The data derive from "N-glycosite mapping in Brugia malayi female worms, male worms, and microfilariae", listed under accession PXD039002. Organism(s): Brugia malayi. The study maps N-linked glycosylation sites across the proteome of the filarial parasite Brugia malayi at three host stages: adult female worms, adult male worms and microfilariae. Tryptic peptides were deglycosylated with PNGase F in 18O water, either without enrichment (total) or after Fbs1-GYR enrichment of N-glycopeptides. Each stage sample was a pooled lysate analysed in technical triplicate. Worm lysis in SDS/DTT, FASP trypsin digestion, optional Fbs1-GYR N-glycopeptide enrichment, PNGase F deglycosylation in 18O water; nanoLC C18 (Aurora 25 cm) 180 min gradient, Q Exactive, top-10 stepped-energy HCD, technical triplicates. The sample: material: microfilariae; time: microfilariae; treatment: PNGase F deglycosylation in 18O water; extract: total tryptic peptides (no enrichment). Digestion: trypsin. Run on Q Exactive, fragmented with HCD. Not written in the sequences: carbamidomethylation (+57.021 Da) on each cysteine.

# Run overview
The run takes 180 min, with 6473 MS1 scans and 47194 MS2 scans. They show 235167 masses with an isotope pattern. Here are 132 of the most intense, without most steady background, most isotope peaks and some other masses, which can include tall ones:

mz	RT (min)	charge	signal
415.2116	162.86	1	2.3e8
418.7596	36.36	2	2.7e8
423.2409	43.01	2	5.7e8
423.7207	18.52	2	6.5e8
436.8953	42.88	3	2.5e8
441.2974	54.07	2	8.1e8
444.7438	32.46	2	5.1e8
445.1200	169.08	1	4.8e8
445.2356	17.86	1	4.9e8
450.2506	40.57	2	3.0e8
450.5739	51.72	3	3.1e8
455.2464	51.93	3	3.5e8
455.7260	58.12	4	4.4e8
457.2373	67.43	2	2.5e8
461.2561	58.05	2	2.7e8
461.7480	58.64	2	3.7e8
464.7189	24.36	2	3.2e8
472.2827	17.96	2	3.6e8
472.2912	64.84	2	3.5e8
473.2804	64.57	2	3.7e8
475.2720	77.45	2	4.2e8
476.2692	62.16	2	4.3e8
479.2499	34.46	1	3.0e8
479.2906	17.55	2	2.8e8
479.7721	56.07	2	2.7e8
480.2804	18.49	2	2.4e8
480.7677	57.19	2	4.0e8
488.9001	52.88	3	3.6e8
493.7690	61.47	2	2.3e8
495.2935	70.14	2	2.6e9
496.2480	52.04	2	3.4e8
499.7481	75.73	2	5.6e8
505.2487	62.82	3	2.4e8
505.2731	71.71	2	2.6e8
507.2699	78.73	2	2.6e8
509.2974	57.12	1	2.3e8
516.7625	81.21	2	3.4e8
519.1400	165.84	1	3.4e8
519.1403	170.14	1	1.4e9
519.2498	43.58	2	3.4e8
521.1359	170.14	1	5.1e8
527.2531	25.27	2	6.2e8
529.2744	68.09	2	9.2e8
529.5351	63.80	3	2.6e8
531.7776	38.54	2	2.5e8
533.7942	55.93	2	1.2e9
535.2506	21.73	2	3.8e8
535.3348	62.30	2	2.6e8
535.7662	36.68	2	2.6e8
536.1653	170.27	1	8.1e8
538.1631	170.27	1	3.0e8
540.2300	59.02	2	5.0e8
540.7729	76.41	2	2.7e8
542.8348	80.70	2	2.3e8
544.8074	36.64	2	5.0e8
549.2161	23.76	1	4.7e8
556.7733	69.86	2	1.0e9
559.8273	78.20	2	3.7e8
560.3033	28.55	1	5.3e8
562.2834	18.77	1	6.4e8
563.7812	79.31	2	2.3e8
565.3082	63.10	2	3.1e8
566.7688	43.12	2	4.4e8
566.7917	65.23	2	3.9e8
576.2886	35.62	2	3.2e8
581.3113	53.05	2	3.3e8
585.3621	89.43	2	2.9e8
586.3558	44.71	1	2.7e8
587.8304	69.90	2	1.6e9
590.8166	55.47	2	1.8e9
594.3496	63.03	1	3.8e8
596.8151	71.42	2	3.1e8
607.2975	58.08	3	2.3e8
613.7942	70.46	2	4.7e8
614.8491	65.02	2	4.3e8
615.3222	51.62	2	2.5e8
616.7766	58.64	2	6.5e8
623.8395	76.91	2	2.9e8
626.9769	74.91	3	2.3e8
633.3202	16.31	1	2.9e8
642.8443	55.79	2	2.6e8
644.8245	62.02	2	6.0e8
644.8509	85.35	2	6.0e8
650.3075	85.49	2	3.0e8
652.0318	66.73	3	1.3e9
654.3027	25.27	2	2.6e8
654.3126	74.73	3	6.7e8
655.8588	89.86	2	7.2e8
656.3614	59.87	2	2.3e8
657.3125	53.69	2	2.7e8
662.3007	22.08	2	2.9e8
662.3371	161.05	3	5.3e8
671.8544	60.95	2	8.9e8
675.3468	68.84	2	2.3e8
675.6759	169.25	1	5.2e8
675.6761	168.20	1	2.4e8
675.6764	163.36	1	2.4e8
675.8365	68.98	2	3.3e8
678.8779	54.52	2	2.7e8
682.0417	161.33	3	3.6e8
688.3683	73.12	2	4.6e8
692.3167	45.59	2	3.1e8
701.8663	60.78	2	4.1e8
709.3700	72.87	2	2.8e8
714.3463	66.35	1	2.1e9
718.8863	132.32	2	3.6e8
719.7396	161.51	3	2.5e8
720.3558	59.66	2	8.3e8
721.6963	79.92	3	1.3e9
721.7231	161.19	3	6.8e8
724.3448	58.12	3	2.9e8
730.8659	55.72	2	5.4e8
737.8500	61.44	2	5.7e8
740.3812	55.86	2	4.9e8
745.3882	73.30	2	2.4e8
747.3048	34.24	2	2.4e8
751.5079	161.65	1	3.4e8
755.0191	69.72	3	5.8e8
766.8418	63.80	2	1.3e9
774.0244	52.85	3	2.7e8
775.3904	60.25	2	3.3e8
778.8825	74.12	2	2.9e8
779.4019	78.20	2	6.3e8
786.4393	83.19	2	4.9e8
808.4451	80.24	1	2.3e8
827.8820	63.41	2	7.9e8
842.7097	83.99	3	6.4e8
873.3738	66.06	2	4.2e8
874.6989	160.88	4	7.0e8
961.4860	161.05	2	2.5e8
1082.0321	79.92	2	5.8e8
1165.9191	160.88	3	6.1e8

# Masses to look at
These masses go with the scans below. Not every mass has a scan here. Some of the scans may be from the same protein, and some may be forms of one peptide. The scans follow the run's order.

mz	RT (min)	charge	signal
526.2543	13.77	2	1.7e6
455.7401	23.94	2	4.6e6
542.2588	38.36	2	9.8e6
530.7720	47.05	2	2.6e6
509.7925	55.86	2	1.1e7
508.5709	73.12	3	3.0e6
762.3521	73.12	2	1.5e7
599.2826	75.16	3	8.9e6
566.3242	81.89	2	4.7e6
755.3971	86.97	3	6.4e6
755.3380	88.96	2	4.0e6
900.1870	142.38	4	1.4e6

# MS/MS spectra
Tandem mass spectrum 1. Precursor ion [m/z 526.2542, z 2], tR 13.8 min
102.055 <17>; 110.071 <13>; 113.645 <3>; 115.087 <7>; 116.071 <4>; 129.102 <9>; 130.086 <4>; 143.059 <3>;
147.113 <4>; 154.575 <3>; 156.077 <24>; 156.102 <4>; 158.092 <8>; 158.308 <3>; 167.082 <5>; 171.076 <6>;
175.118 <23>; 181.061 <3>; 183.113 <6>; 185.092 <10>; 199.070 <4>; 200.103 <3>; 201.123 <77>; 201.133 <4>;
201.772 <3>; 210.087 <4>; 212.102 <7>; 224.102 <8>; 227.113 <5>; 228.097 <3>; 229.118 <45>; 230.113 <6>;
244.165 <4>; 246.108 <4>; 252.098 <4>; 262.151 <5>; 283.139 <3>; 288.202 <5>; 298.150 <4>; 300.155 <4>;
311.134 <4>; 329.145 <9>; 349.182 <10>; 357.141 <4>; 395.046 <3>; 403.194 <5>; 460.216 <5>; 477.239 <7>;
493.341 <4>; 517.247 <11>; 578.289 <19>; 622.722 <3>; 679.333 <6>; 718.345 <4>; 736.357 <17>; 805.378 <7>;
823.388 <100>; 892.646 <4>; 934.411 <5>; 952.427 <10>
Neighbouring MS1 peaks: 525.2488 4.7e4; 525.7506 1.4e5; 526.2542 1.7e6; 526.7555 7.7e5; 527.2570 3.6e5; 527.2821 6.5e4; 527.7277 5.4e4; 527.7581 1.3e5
Candidate: VESGTTQSSR
Confidence: 99%
Alternative assignments: -
Peak identities: {"y1": 175.12, "y2": 262.15, "y3": 349.18, "y4": 477.24, "y5": 578.29, "y6": 679.33, "y7": 736.36, "y8": 823.39, "y9": 952.43, "b2": 229.12, "y1-NH3": 158.09, "y4-NH3": 460.22, "y7-H2O": 718.35, "y8-H2O": 805.38, "y8-H2O 2+": 403.19, "y9-H2O": 934.41, "a2": 201.12, "prec-H2O 2+": 517.25, "internal-TQ-H2O": 212.10, "internal-SGT-H2O": 228.10, "internal-TQ": 230.11, "internal-SGT": 246.11, "imm. E": 102.06}

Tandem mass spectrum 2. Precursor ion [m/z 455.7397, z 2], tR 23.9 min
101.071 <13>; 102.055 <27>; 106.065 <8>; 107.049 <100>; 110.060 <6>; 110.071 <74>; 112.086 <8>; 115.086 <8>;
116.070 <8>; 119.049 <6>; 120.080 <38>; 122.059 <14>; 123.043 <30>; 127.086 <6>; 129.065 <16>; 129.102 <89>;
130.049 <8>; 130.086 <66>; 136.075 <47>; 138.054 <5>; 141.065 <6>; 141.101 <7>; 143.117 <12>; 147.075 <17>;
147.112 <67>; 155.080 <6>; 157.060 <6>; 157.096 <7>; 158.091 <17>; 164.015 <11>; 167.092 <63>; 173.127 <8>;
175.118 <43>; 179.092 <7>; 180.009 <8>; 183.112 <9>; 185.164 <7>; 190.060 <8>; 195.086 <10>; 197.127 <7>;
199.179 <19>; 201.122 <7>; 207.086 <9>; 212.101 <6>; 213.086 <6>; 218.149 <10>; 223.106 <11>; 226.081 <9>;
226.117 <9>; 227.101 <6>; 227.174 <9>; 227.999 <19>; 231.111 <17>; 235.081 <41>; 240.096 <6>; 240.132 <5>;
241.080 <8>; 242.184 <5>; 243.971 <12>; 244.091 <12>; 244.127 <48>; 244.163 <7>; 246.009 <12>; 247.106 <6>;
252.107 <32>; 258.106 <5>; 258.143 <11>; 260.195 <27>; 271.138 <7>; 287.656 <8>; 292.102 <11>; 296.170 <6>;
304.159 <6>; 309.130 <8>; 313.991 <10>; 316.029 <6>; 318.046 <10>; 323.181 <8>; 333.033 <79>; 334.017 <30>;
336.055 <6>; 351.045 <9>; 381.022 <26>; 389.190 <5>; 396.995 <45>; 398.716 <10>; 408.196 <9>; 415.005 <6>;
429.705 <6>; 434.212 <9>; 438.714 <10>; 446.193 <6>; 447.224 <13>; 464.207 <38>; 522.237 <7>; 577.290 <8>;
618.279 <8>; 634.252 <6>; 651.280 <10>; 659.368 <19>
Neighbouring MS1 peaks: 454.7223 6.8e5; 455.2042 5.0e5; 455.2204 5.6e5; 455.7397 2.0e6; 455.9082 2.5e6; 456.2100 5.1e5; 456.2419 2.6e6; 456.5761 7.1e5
Candidate: NHGVNELK
Confidence: 99%
Alternative assignments: -
Peak identities: {"y1": 147.11, "y2": 260.20, "y6": 659.37, "y7 2+": 398.72, "b2": 252.11, "b3": 309.13, "b4": 408.20, "b5": 522.24, "b6": 651.28, "y1-H2O": 129.10, "y1-NH3": 130.09, "y2-H2O": 242.18, "b2-NH3": 235.08, "b3-NH3": 292.10, "b6-NH3": 634.25, "prec-NH3 2+": 447.22, "internal-GVN": 271.14, "imm. E": 102.06, "imm. H": 110.07}

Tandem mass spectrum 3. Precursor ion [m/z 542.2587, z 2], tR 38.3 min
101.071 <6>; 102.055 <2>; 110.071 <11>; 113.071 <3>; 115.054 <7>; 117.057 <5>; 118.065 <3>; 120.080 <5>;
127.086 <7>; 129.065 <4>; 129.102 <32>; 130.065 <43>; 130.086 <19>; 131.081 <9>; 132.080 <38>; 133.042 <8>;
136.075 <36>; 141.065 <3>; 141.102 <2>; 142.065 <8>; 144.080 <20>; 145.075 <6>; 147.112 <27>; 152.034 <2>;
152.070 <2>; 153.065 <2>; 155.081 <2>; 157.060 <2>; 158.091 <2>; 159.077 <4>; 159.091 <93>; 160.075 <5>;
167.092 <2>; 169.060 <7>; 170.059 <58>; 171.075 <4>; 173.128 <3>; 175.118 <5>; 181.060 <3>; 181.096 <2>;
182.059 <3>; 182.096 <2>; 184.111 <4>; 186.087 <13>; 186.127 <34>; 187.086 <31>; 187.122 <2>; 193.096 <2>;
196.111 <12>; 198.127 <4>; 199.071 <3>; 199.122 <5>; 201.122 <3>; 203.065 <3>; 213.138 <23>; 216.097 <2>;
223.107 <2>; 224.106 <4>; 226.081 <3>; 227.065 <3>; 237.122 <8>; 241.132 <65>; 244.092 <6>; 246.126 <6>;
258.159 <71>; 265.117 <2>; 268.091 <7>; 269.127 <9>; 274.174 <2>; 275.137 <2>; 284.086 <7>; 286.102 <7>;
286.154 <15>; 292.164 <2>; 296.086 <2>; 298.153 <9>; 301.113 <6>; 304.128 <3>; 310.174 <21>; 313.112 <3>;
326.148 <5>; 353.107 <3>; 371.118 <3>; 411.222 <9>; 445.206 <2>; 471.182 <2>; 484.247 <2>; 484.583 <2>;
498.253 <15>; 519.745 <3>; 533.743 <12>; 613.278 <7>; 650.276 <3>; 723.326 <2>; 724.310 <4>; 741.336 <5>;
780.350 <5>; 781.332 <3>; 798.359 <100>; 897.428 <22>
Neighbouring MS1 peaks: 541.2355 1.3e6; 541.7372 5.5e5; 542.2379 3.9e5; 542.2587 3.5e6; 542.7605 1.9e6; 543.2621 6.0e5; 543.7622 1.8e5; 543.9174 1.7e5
Candidate: WVGQDSTYK
Confidence: 99%
Alternative assignments: -
Peak identities: {"y1": 147.11, "y2": 310.17, "y3": 411.22, "y4": 498.25, "y5": 613.28, "y6": 741.34, "y7": 798.36, "y8": 897.43, "b2": 286.15, "y1-H2O": 129.10, "y1-NH3": 130.09, "y2-H2O": 292.16, "y6-H2O": 723.33, "y6-NH3": 724.31, "y7-H2O": 780.35, "y7-NH3": 781.33, "a2": 258.16, "prec-NH3 2+": 533.74, "internal-GQ-CO": 158.09, "internal-GQ": 186.09, "internal-DS": 203.07, "internal-QD-CO": 216.10, "internal-TY-CO": 237.12, "internal-QD": 244.09, "internal-TY": 265.12, "internal-GQD": 301.11, "imm. Q": 101.07, "imm. Y": 136.08, "imm. W": 159.09}

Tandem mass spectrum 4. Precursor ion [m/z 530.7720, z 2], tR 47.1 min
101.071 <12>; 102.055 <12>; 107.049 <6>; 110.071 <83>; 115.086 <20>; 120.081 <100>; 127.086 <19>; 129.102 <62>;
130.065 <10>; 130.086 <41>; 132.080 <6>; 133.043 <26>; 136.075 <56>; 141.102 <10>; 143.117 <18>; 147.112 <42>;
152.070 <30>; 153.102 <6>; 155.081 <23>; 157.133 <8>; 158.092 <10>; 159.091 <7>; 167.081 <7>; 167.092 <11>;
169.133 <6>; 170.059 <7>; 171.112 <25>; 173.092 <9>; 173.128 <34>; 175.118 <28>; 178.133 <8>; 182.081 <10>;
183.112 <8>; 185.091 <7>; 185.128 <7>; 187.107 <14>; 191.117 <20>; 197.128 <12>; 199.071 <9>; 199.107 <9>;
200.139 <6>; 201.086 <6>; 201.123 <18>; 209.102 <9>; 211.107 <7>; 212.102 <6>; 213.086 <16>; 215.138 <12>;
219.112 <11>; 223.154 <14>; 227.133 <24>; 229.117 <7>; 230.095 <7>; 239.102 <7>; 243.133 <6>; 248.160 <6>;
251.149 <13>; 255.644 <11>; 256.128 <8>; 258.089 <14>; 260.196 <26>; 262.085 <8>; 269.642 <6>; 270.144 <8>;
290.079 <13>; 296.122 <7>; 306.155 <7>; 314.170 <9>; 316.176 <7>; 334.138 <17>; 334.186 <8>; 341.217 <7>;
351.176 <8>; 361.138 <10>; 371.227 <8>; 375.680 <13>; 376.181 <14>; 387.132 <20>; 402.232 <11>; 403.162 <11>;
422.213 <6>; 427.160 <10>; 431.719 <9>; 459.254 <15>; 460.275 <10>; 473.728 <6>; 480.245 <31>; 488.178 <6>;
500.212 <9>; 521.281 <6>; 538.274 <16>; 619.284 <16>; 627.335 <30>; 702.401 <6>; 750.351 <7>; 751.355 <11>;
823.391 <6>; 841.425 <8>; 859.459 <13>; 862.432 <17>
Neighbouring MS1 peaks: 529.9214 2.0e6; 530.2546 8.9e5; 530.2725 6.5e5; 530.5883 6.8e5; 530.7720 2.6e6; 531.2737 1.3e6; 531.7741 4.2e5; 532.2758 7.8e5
Candidate: TPCEIAELK
Confidence: 99%
Alternative assignments: -
Peak identities: {"y1": 147.11, "y2": 260.20, "y4": 460.28, "y6": 702.40, "y7": 862.43, "y7 2+": 431.72, "y8 2+": 480.25, "b2": 199.11, "b4": 488.18, "y1-H2O": 129.10, "y1-NH3": 130.09, "y3-H2O": 371.23, "a2": 171.11, "imm. E": 102.06, "imm. C(cam)": 133.04}

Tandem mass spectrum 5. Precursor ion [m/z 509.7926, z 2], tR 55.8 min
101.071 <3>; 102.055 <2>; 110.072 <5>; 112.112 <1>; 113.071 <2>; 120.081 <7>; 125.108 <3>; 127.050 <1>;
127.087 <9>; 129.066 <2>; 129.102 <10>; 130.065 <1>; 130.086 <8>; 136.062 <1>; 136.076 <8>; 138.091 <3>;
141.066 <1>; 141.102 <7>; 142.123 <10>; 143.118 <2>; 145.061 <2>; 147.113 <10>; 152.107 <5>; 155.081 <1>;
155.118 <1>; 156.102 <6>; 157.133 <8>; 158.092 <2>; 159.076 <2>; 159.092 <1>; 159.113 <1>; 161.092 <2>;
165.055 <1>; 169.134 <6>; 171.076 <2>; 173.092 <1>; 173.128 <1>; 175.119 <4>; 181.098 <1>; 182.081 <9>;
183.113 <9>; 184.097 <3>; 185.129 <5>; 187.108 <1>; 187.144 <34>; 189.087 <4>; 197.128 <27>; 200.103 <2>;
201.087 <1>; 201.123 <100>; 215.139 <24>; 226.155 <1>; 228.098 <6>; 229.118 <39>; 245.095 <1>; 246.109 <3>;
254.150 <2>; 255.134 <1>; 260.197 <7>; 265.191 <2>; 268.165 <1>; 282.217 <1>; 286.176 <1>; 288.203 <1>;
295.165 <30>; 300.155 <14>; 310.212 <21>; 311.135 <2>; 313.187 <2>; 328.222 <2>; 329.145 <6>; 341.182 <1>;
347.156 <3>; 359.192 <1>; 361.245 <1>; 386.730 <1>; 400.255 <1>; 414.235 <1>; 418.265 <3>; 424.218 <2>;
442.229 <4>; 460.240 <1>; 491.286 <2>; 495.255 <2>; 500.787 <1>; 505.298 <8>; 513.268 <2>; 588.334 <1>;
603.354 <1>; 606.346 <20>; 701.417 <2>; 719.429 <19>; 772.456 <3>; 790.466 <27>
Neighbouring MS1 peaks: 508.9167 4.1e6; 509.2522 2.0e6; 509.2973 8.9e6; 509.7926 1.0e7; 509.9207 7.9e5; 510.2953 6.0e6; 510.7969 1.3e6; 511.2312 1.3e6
Candidate: DLALTSGTIK
Confidence: 99%
Alternative assignments: -
Peak identities: {"y1": 147.11, "y2": 260.20, "y3": 361.25, "y4": 418.27, "y5": 505.30, "y6": 606.35, "y7": 719.43, "y8": 790.47, "b2": 229.12, "b3": 300.16, "y1-H2O": 129.10, "y1-NH3": 130.09, "y4-H2O": 400.26, "y6-H2O": 588.33, "y6-NH3 2+": 295.17, "y7-H2O": 701.42, "y8-H2O": 772.46, "y8-H2O 2+": 386.73, "a2": 201.12, "prec-H2O 2+": 500.79, "internal-SG-H2O": 127.05, "internal-GT-H2O": 141.07, "internal-SG": 145.06, "internal-LA-CO": 157.13, "internal-GT": 159.08, "internal-TS-CO": 161.09, "internal-TS-H2O": 171.08, "internal-LA": 185.13, "internal-LT-CO": 187.14, "internal-TS": 189.09, "internal-LT-H2O": 197.13, "internal-LT": 215.14, "internal-TSG-H2O": 228.10, "internal-TSG": 246.11, "internal-ALT-H2O": 268.17, "internal-ALT": 286.18, "internal-TSGT": 347.16, "internal-LTSG": 359.19}

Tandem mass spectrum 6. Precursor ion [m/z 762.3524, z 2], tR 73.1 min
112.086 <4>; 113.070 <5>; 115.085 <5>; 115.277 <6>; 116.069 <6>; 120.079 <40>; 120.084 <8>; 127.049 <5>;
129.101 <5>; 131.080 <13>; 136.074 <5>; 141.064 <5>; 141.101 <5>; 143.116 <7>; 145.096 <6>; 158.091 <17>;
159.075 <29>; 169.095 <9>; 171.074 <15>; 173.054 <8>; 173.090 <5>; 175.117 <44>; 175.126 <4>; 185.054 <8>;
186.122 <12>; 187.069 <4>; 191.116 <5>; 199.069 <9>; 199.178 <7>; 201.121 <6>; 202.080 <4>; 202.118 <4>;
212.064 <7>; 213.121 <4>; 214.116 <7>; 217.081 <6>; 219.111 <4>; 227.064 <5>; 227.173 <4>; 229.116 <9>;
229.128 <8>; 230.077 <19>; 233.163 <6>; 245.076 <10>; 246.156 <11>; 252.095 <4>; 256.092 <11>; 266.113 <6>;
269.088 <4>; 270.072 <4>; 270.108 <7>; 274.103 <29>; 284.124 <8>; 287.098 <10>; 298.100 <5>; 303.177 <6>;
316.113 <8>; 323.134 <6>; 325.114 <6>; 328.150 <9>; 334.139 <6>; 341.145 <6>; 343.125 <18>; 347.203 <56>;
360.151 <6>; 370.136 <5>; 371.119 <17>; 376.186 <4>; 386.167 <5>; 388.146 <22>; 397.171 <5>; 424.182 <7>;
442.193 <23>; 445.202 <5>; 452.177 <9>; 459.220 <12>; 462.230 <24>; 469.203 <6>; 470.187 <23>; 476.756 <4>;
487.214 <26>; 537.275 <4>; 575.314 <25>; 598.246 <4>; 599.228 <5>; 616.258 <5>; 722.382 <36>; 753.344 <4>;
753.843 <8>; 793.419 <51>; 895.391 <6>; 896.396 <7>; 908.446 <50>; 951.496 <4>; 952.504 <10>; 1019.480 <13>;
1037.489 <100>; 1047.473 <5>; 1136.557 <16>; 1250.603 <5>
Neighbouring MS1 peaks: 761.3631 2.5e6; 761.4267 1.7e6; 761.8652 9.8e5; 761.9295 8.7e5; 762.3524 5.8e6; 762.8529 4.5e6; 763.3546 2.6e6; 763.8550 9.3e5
Candidate: TGDNVEDAFLDTAR
Confidence: 99%
Alternative assignments: -
Peak identities: {"y1": 175.12, "y2": 246.16, "y3": 347.20, "y4": 462.23, "y5": 575.31, "y6": 722.38, "y7": 793.42, "y8": 908.45, "y9": 1037.49, "y10": 1136.56, "y11": 1250.60, "b2": 159.08, "b3": 274.10, "b4": 388.15, "b5": 487.21, "b6": 616.26, "y1-NH3": 158.09, "y2-NH3": 229.13, "y4-NH3": 445.20, "y9-H2O": 1019.48, "b2-H2O": 141.06, "b3-H2O": 256.09, "b4-H2O": 370.14, "b4-NH3": 371.12, "b5-H2O": 469.20, "b5-NH3": 470.19, "b6-H2O": 598.25, "b6-NH3": 599.23, "a2": 131.08, "a4": 360.15, "a5": 459.22, "prec-H2O 2+": 753.34, "prec-NH3 2+": 753.84, "internal-TA-CO": 145.10, "internal-GD": 173.05, "internal-TA": 173.09, "internal-NV-CO": 186.12, "internal-DA": 187.07, "internal-AF-CO": 191.12, "internal-DT-H2O": 199.07, "internal-VE-CO": 201.12, "internal-DN-CO": 202.08, "internal-NV": 214.12, "internal-DT": 217.08, "internal-AF": 219.11, "internal-ED-H2O": 227.06, "internal-VE": 229.12, "internal-DN": 230.08, "internal-ED": 245.08, "internal-GDN": 287.10, "internal-EDA-H2O": 298.10, "internal-EDA": 316.11, "internal-DAF": 334.14, "internal-FLD": 376.19, "internal-GDNV": 386.17, "imm. R-NH3": 112.09, "imm. F": 120.08}

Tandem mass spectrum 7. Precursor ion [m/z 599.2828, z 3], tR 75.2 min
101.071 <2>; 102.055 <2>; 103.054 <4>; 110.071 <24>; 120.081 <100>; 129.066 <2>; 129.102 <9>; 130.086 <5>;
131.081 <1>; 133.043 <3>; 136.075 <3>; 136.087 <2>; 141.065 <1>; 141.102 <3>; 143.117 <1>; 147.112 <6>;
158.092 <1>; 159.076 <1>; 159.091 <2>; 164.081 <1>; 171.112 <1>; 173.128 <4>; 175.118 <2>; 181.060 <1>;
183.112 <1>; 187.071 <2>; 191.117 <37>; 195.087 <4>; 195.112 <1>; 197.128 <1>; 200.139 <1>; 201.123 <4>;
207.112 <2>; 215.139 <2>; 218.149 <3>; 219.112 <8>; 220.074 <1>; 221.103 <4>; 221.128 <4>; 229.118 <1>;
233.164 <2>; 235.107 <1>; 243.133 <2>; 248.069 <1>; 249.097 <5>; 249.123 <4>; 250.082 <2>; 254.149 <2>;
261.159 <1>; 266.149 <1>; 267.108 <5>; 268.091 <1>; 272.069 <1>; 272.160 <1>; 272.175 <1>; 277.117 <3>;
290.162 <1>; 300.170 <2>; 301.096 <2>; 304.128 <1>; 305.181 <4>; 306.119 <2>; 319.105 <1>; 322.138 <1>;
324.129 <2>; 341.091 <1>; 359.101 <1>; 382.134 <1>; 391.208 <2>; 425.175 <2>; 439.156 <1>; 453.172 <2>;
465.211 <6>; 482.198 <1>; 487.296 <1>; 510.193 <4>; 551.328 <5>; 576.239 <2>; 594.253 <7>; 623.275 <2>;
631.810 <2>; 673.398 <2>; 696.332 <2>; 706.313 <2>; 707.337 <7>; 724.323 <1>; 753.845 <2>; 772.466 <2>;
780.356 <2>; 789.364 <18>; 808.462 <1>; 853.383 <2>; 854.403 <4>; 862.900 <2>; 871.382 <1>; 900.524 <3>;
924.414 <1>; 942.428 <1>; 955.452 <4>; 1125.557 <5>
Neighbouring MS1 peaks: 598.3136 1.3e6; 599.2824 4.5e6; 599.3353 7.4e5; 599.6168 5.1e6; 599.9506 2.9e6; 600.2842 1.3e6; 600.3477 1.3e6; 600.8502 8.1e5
Candidate: AFADEHGLTFLECSAK
Confidence: 99%
Alternative assignments: -
Peak identities: {"y1": 147.11, "y2": 218.15, "y3": 305.18, "y4": 465.21, "y5": 594.25, "y6": 707.34, "y7": 854.40, "y8": 955.45, "y10": 1125.56, "y11 2+": 631.81, "y12 2+": 696.33, "y13 2+": 753.85, "y14 2+": 789.36, "y15 2+": 862.90, "b2": 219.11, "b9": 942.43, "y1-H2O": 129.10, "y1-NH3": 130.09, "y2-H2O": 200.14, "y2-NH3": 201.12, "y5-H2O": 576.24, "y14-H2O 2+": 780.36, "b9-H2O": 924.41, "a2": 191.12, "internal-SA-CO": 131.08, "internal-SA-H2O": 141.07, "internal-GL-CO": 143.12, "internal-SA": 159.08, "internal-GL": 171.11, "internal-AD": 187.07, "internal-HG": 195.09, "internal-LT-H2O": 197.13, "internal-LT": 215.14, "internal-CS-CO": 220.07, "internal-TF-CO": 221.13, "internal-FL-CO": 233.16, "internal-LE": 243.13, "internal-CS": 248.07, "internal-EH-H2O": 249.10, "internal-TF": 249.12, "internal-GLT-H2O": 254.15, "internal-FL": 261.16, "internal-EH": 267.11, "internal-GLT": 272.16, "internal-CSA-H2O": 301.10, "internal-EHG-H2O": 306.12, "internal-CSA": 319.11, "internal-EHG": 324.13, "internal-DEH": 382.13, "internal-DEHG": 439.16, "internal-ADEH": 453.17, "imm. E": 102.06, "imm. H": 110.07, "imm. F": 120.08, "imm. C(cam)": 133.04}

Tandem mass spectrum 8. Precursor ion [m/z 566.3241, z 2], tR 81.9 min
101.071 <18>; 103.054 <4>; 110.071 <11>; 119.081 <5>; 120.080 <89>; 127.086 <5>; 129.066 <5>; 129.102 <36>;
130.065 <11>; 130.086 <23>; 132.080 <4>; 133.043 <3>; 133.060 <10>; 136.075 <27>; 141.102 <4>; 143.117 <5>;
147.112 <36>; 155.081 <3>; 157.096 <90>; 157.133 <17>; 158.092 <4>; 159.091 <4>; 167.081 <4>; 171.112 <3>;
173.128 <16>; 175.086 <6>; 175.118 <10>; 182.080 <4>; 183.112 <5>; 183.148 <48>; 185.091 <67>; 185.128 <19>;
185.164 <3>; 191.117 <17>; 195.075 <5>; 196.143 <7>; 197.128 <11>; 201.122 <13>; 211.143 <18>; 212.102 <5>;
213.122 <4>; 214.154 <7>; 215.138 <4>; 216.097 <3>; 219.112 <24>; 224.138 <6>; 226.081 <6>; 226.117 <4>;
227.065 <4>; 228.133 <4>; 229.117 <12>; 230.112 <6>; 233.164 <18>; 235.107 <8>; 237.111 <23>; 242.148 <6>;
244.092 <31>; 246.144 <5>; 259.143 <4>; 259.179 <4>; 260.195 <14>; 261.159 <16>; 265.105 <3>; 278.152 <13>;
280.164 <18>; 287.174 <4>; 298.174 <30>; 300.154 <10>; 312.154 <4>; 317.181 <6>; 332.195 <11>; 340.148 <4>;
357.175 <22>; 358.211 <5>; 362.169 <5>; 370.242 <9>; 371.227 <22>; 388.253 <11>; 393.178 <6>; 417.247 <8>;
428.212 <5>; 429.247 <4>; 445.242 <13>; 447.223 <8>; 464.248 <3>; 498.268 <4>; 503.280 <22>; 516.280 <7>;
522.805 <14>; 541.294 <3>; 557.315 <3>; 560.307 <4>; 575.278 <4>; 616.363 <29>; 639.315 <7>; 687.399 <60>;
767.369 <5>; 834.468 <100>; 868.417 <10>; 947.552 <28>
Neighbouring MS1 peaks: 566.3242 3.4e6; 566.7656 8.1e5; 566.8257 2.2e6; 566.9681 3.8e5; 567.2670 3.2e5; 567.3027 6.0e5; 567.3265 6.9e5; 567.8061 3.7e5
Candidate: SPIFALDQLK
Confidence: 99%
Alternative assignments: -
Peak identities: {"y1": 147.11, "y2": 260.20, "y3": 388.25, "y4": 503.28, "y5": 616.36, "y6": 687.40, "y7": 834.47, "y8": 947.55, "y9 2+": 522.81, "b2": 185.09, "b3": 298.17, "b4": 445.24, "b5": 516.28, "y1-H2O": 129.10, "y1-NH3": 130.09, "y3-H2O": 370.24, "y3-NH3": 371.23, "b2-H2O": 167.08, "b3-H2O": 280.16, "b5-H2O": 498.27, "a2": 157.10, "a4": 417.25, "prec-H2O 2+": 557.32, "internal-AL-CO": 157.13, "internal-PI-CO": 183.15, "internal-AL": 185.13, "internal-FA-CO": 191.12, "internal-LD-CO": 201.12, "internal-PI": 211.14, "internal-QL-CO": 214.15, "internal-DQ-CO": 216.10, "internal-FA": 219.11, "internal-LD": 229.12, "internal-IF-CO": 233.16, "internal-QL": 242.15, "internal-DQ": 244.09, "internal-IF": 261.16, "internal-ALD": 300.15, "internal-IFA": 332.20, "internal-LDQ": 357.18, "internal-PIF": 358.21, "internal-ALDQ": 428.21, "internal-PIFA": 429.25, "internal-FALD": 447.22, "imm. Q": 101.07, "imm. F": 120.08}

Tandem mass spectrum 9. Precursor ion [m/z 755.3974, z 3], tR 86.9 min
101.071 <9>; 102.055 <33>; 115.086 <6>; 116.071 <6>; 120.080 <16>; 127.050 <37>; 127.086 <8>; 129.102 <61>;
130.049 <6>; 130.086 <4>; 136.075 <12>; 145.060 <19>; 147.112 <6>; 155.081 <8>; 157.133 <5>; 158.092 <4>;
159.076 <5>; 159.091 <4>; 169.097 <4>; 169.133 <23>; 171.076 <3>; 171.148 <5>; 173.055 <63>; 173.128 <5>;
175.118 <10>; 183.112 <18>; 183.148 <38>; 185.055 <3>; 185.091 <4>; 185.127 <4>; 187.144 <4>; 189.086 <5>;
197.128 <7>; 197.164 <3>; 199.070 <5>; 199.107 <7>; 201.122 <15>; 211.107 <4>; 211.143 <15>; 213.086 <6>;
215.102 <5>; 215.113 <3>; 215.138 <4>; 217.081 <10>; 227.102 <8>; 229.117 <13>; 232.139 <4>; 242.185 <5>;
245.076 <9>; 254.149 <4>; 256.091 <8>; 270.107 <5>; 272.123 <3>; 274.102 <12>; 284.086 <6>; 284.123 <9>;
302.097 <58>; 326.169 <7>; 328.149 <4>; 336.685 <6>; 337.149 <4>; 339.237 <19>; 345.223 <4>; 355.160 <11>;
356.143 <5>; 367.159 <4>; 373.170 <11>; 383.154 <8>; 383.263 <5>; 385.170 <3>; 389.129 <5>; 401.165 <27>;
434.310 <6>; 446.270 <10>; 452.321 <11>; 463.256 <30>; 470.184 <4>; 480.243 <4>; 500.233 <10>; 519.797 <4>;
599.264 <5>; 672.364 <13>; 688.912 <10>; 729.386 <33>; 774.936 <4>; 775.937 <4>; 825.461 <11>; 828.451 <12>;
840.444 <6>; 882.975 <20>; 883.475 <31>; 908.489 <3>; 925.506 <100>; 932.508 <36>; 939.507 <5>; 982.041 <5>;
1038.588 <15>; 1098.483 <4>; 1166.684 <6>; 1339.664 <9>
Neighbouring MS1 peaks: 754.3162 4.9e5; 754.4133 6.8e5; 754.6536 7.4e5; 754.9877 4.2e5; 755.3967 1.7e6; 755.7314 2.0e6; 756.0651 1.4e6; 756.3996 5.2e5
Candidate: GDEVVDTGDPIKIPVGPETLGR
Confidence: 75%
Alternative assignments: -
Peak identities: {"y1": 175.12, "y2": 232.14, "y3": 345.22, "y4": 446.27, "y6": 672.36, "y6 2+": 336.69, "y7": 729.39, "y8": 828.45, "y9": 925.51, "y9 2+": 463.26, "y10": 1038.59, "y10 2+": 519.80, "y11": 1166.68, "y13 2+": 688.91, "y15 2+": 774.94, "y16 2+": 825.46, "y17 2+": 882.98, "y18 2+": 932.51, "y19 2+": 982.04, "b2": 173.06, "b3": 302.10, "b4": 401.17, "b5": 500.23, "b11": 1098.48, "b13": 1339.66, "y1-NH3": 158.09, "y2-NH3": 215.11, "b3-H2O": 284.09, "b4-H2O": 383.15, "a2": 145.06, "a3": 274.10, "a4": 373.17, "internal-GP-CO": 127.09, "internal-GP": 155.08, "internal-TG": 159.08, "internal-PV-CO": 169.13, "internal-PI-CO": 183.15, "internal-DP-CO": 185.09, "internal-TL-CO": 187.14, "internal-DT-CO": 189.09, "internal-PV": 197.13, "internal-DT-H2O": 199.07, "internal-PE-CO": 199.11, "internal-EV-CO": 201.12, "internal-EV-H2O": 211.11, "internal-PI": 211.14, "internal-DP": 213.09, "internal-VD": 215.10, "internal-TL": 215.14, "internal-DT": 217.08, "internal-PE": 227.10, "internal-EV": 229.12, "internal-IK": 242.19, "internal-DE": 245.08, "internal-PVG": 254.15, "internal-GDP": 270.11, "internal-GPE": 284.12, "internal-DPI": 326.17, "internal-PET": 328.15, "internal-PIK": 339.24, "internal-GPET": 385.17, "internal-DTGD": 389.13, "internal-PIKI": 452.32, "internal-PVGPE": 480.24, "imm. E": 102.06, "y17 2+ 13C": 883.48}

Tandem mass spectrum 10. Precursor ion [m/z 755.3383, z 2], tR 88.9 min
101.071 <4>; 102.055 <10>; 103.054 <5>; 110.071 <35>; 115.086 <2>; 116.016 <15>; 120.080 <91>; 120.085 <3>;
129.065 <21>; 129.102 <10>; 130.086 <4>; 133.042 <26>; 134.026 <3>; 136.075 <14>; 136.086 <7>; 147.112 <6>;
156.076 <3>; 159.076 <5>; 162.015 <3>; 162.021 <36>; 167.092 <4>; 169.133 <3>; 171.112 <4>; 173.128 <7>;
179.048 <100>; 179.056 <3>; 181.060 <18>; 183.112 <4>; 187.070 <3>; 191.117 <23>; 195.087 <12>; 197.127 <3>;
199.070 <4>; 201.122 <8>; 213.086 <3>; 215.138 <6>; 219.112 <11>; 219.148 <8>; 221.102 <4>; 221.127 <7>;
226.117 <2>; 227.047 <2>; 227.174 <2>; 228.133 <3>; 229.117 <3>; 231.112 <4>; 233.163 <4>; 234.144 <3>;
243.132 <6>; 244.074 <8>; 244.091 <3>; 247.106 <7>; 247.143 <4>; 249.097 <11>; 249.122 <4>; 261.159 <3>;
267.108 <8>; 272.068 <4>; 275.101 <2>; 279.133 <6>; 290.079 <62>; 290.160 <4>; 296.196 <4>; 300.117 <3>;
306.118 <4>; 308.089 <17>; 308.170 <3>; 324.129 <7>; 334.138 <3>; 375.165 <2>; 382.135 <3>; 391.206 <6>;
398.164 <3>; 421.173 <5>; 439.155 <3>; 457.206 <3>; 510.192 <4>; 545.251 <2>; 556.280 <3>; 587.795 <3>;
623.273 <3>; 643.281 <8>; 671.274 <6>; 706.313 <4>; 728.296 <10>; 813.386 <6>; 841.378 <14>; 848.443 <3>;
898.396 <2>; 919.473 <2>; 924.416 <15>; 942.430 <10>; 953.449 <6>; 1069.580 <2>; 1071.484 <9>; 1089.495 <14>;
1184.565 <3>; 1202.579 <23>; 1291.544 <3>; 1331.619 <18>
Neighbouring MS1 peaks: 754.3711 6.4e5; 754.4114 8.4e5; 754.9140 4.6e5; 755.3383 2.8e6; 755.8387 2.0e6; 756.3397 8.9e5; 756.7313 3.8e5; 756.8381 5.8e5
Against scan 7, this peptide measures about 286.16 Da lighter. Shared peaks include that scan's b2 and b9. Shifted by that mass: scan 7's y4 to 179.05 (y1 here), y5 to 308.09 (y2 here), y6 to 421.17 (y3 here).
Candidate: AFADEHGLTFLEC
Confidence: 99%
Alternative assignments: -
Peak identities: {"y1": 179.05, "y2": 308.09, "y3": 421.17, "y11": 1291.54, "b2": 219.11, "b6": 671.27, "b7": 728.30, "b8": 841.38, "b9": 942.43, "b10": 1089.50, "b10 2+": 545.25, "b11": 1202.58, "b12": 1331.62, "y2-H2O": 290.08, "b9-H2O": 924.42, "b10-H2O": 1071.48, "b11-H2O": 1184.57, "a2": 191.12, "a6": 643.28, "a8": 813.39, "internal-AD-CO": 159.08, "internal-HG-CO": 167.09, "internal-GL": 171.11, "internal-AD": 187.07, "internal-HG": 195.09, "internal-LT-H2O": 197.13, "internal-LT": 215.14, "internal-TF-CO": 221.13, "internal-TF-H2O": 231.11, "internal-FL-CO": 233.16, "internal-LE": 243.13, "internal-EH-H2O": 249.10, "internal-TF": 249.12, "internal-FL": 261.16, "internal-EH": 267.11, "internal-EHG-H2O": 306.12, "internal-HGL": 308.17, "internal-EHG": 324.13, "internal-FAD": 334.14, "internal-DEH": 382.14, "internal-DEHG": 439.16, "imm. E": 102.06, "imm. H": 110.07, "imm. F": 120.08, "imm. C(cam)": 133.04}

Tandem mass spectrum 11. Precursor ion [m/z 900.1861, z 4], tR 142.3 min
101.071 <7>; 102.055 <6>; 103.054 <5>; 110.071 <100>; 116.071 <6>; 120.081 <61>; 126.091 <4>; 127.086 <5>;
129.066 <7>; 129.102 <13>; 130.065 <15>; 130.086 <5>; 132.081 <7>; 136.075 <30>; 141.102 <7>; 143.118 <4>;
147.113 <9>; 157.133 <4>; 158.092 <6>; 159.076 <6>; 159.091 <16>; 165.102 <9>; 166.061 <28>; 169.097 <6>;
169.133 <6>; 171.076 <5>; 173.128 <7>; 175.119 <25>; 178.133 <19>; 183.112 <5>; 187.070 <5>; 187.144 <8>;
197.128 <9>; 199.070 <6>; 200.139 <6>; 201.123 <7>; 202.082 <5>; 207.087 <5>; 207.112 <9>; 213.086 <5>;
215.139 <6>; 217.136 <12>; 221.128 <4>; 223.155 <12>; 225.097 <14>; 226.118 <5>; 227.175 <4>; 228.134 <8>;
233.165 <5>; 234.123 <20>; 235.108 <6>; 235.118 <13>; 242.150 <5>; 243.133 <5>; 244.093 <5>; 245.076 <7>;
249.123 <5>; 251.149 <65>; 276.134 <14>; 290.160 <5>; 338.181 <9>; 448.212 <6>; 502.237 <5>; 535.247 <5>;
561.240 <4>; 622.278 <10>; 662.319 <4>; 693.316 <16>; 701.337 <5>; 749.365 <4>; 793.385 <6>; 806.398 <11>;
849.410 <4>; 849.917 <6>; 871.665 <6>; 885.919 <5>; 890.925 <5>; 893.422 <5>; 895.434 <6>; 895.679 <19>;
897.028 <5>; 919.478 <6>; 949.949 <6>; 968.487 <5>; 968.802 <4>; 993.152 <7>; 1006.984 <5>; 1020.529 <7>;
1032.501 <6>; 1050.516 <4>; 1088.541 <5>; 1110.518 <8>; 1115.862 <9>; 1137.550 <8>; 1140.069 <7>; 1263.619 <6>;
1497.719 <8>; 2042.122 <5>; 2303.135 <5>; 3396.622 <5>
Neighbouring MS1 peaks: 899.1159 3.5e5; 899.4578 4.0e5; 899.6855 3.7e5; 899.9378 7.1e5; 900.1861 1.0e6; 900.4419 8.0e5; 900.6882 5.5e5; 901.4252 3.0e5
Candidate: no reliable match

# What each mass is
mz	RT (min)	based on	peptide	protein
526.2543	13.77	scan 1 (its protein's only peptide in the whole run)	VESGTTQSSR	bma-hcf-1 (rests on one peptide)
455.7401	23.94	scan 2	NHGVNELK	bma-rpl-15
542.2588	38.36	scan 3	WVGQDSTYK	bma-rpl-15
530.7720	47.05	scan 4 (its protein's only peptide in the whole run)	TPCEIAELK	Bma-lin-24 (rests on one peptide)
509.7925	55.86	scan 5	DLALTSGTIK	Bma-elc-1
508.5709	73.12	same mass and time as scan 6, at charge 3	TGDNVEDAFLDTAR	bma-rab-14
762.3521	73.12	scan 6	TGDNVEDAFLDTAR	bma-rab-14
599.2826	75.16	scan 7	AFADEHGLTFLECSAK	bma-rab-14
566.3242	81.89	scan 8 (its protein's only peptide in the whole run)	SPIFALDQLK	Bm12872, isoform d (A0A1I9G652) (rests on one peptide)
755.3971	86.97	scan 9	GDEVVDTGDPIKIPVGPETLGR (uncertain)	-
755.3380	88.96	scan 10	AFADEHGLTFLEC	bma-rab-14
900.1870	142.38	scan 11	not assigned	-

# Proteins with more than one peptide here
- Scans 2 and 3: 2 peptides of Ribosomal protein L15 (bma-rpl-15, A0A0J9Y8G1). These scans cover residues 86-93 and 120-128 of its 204 residues.
- Scans 6, 7 and 10: 3 peptides of Ras-related protein Rab-14 (bma-rab-14, A0A0H5S331). These scans cover residues 142-171 of its 213 residues.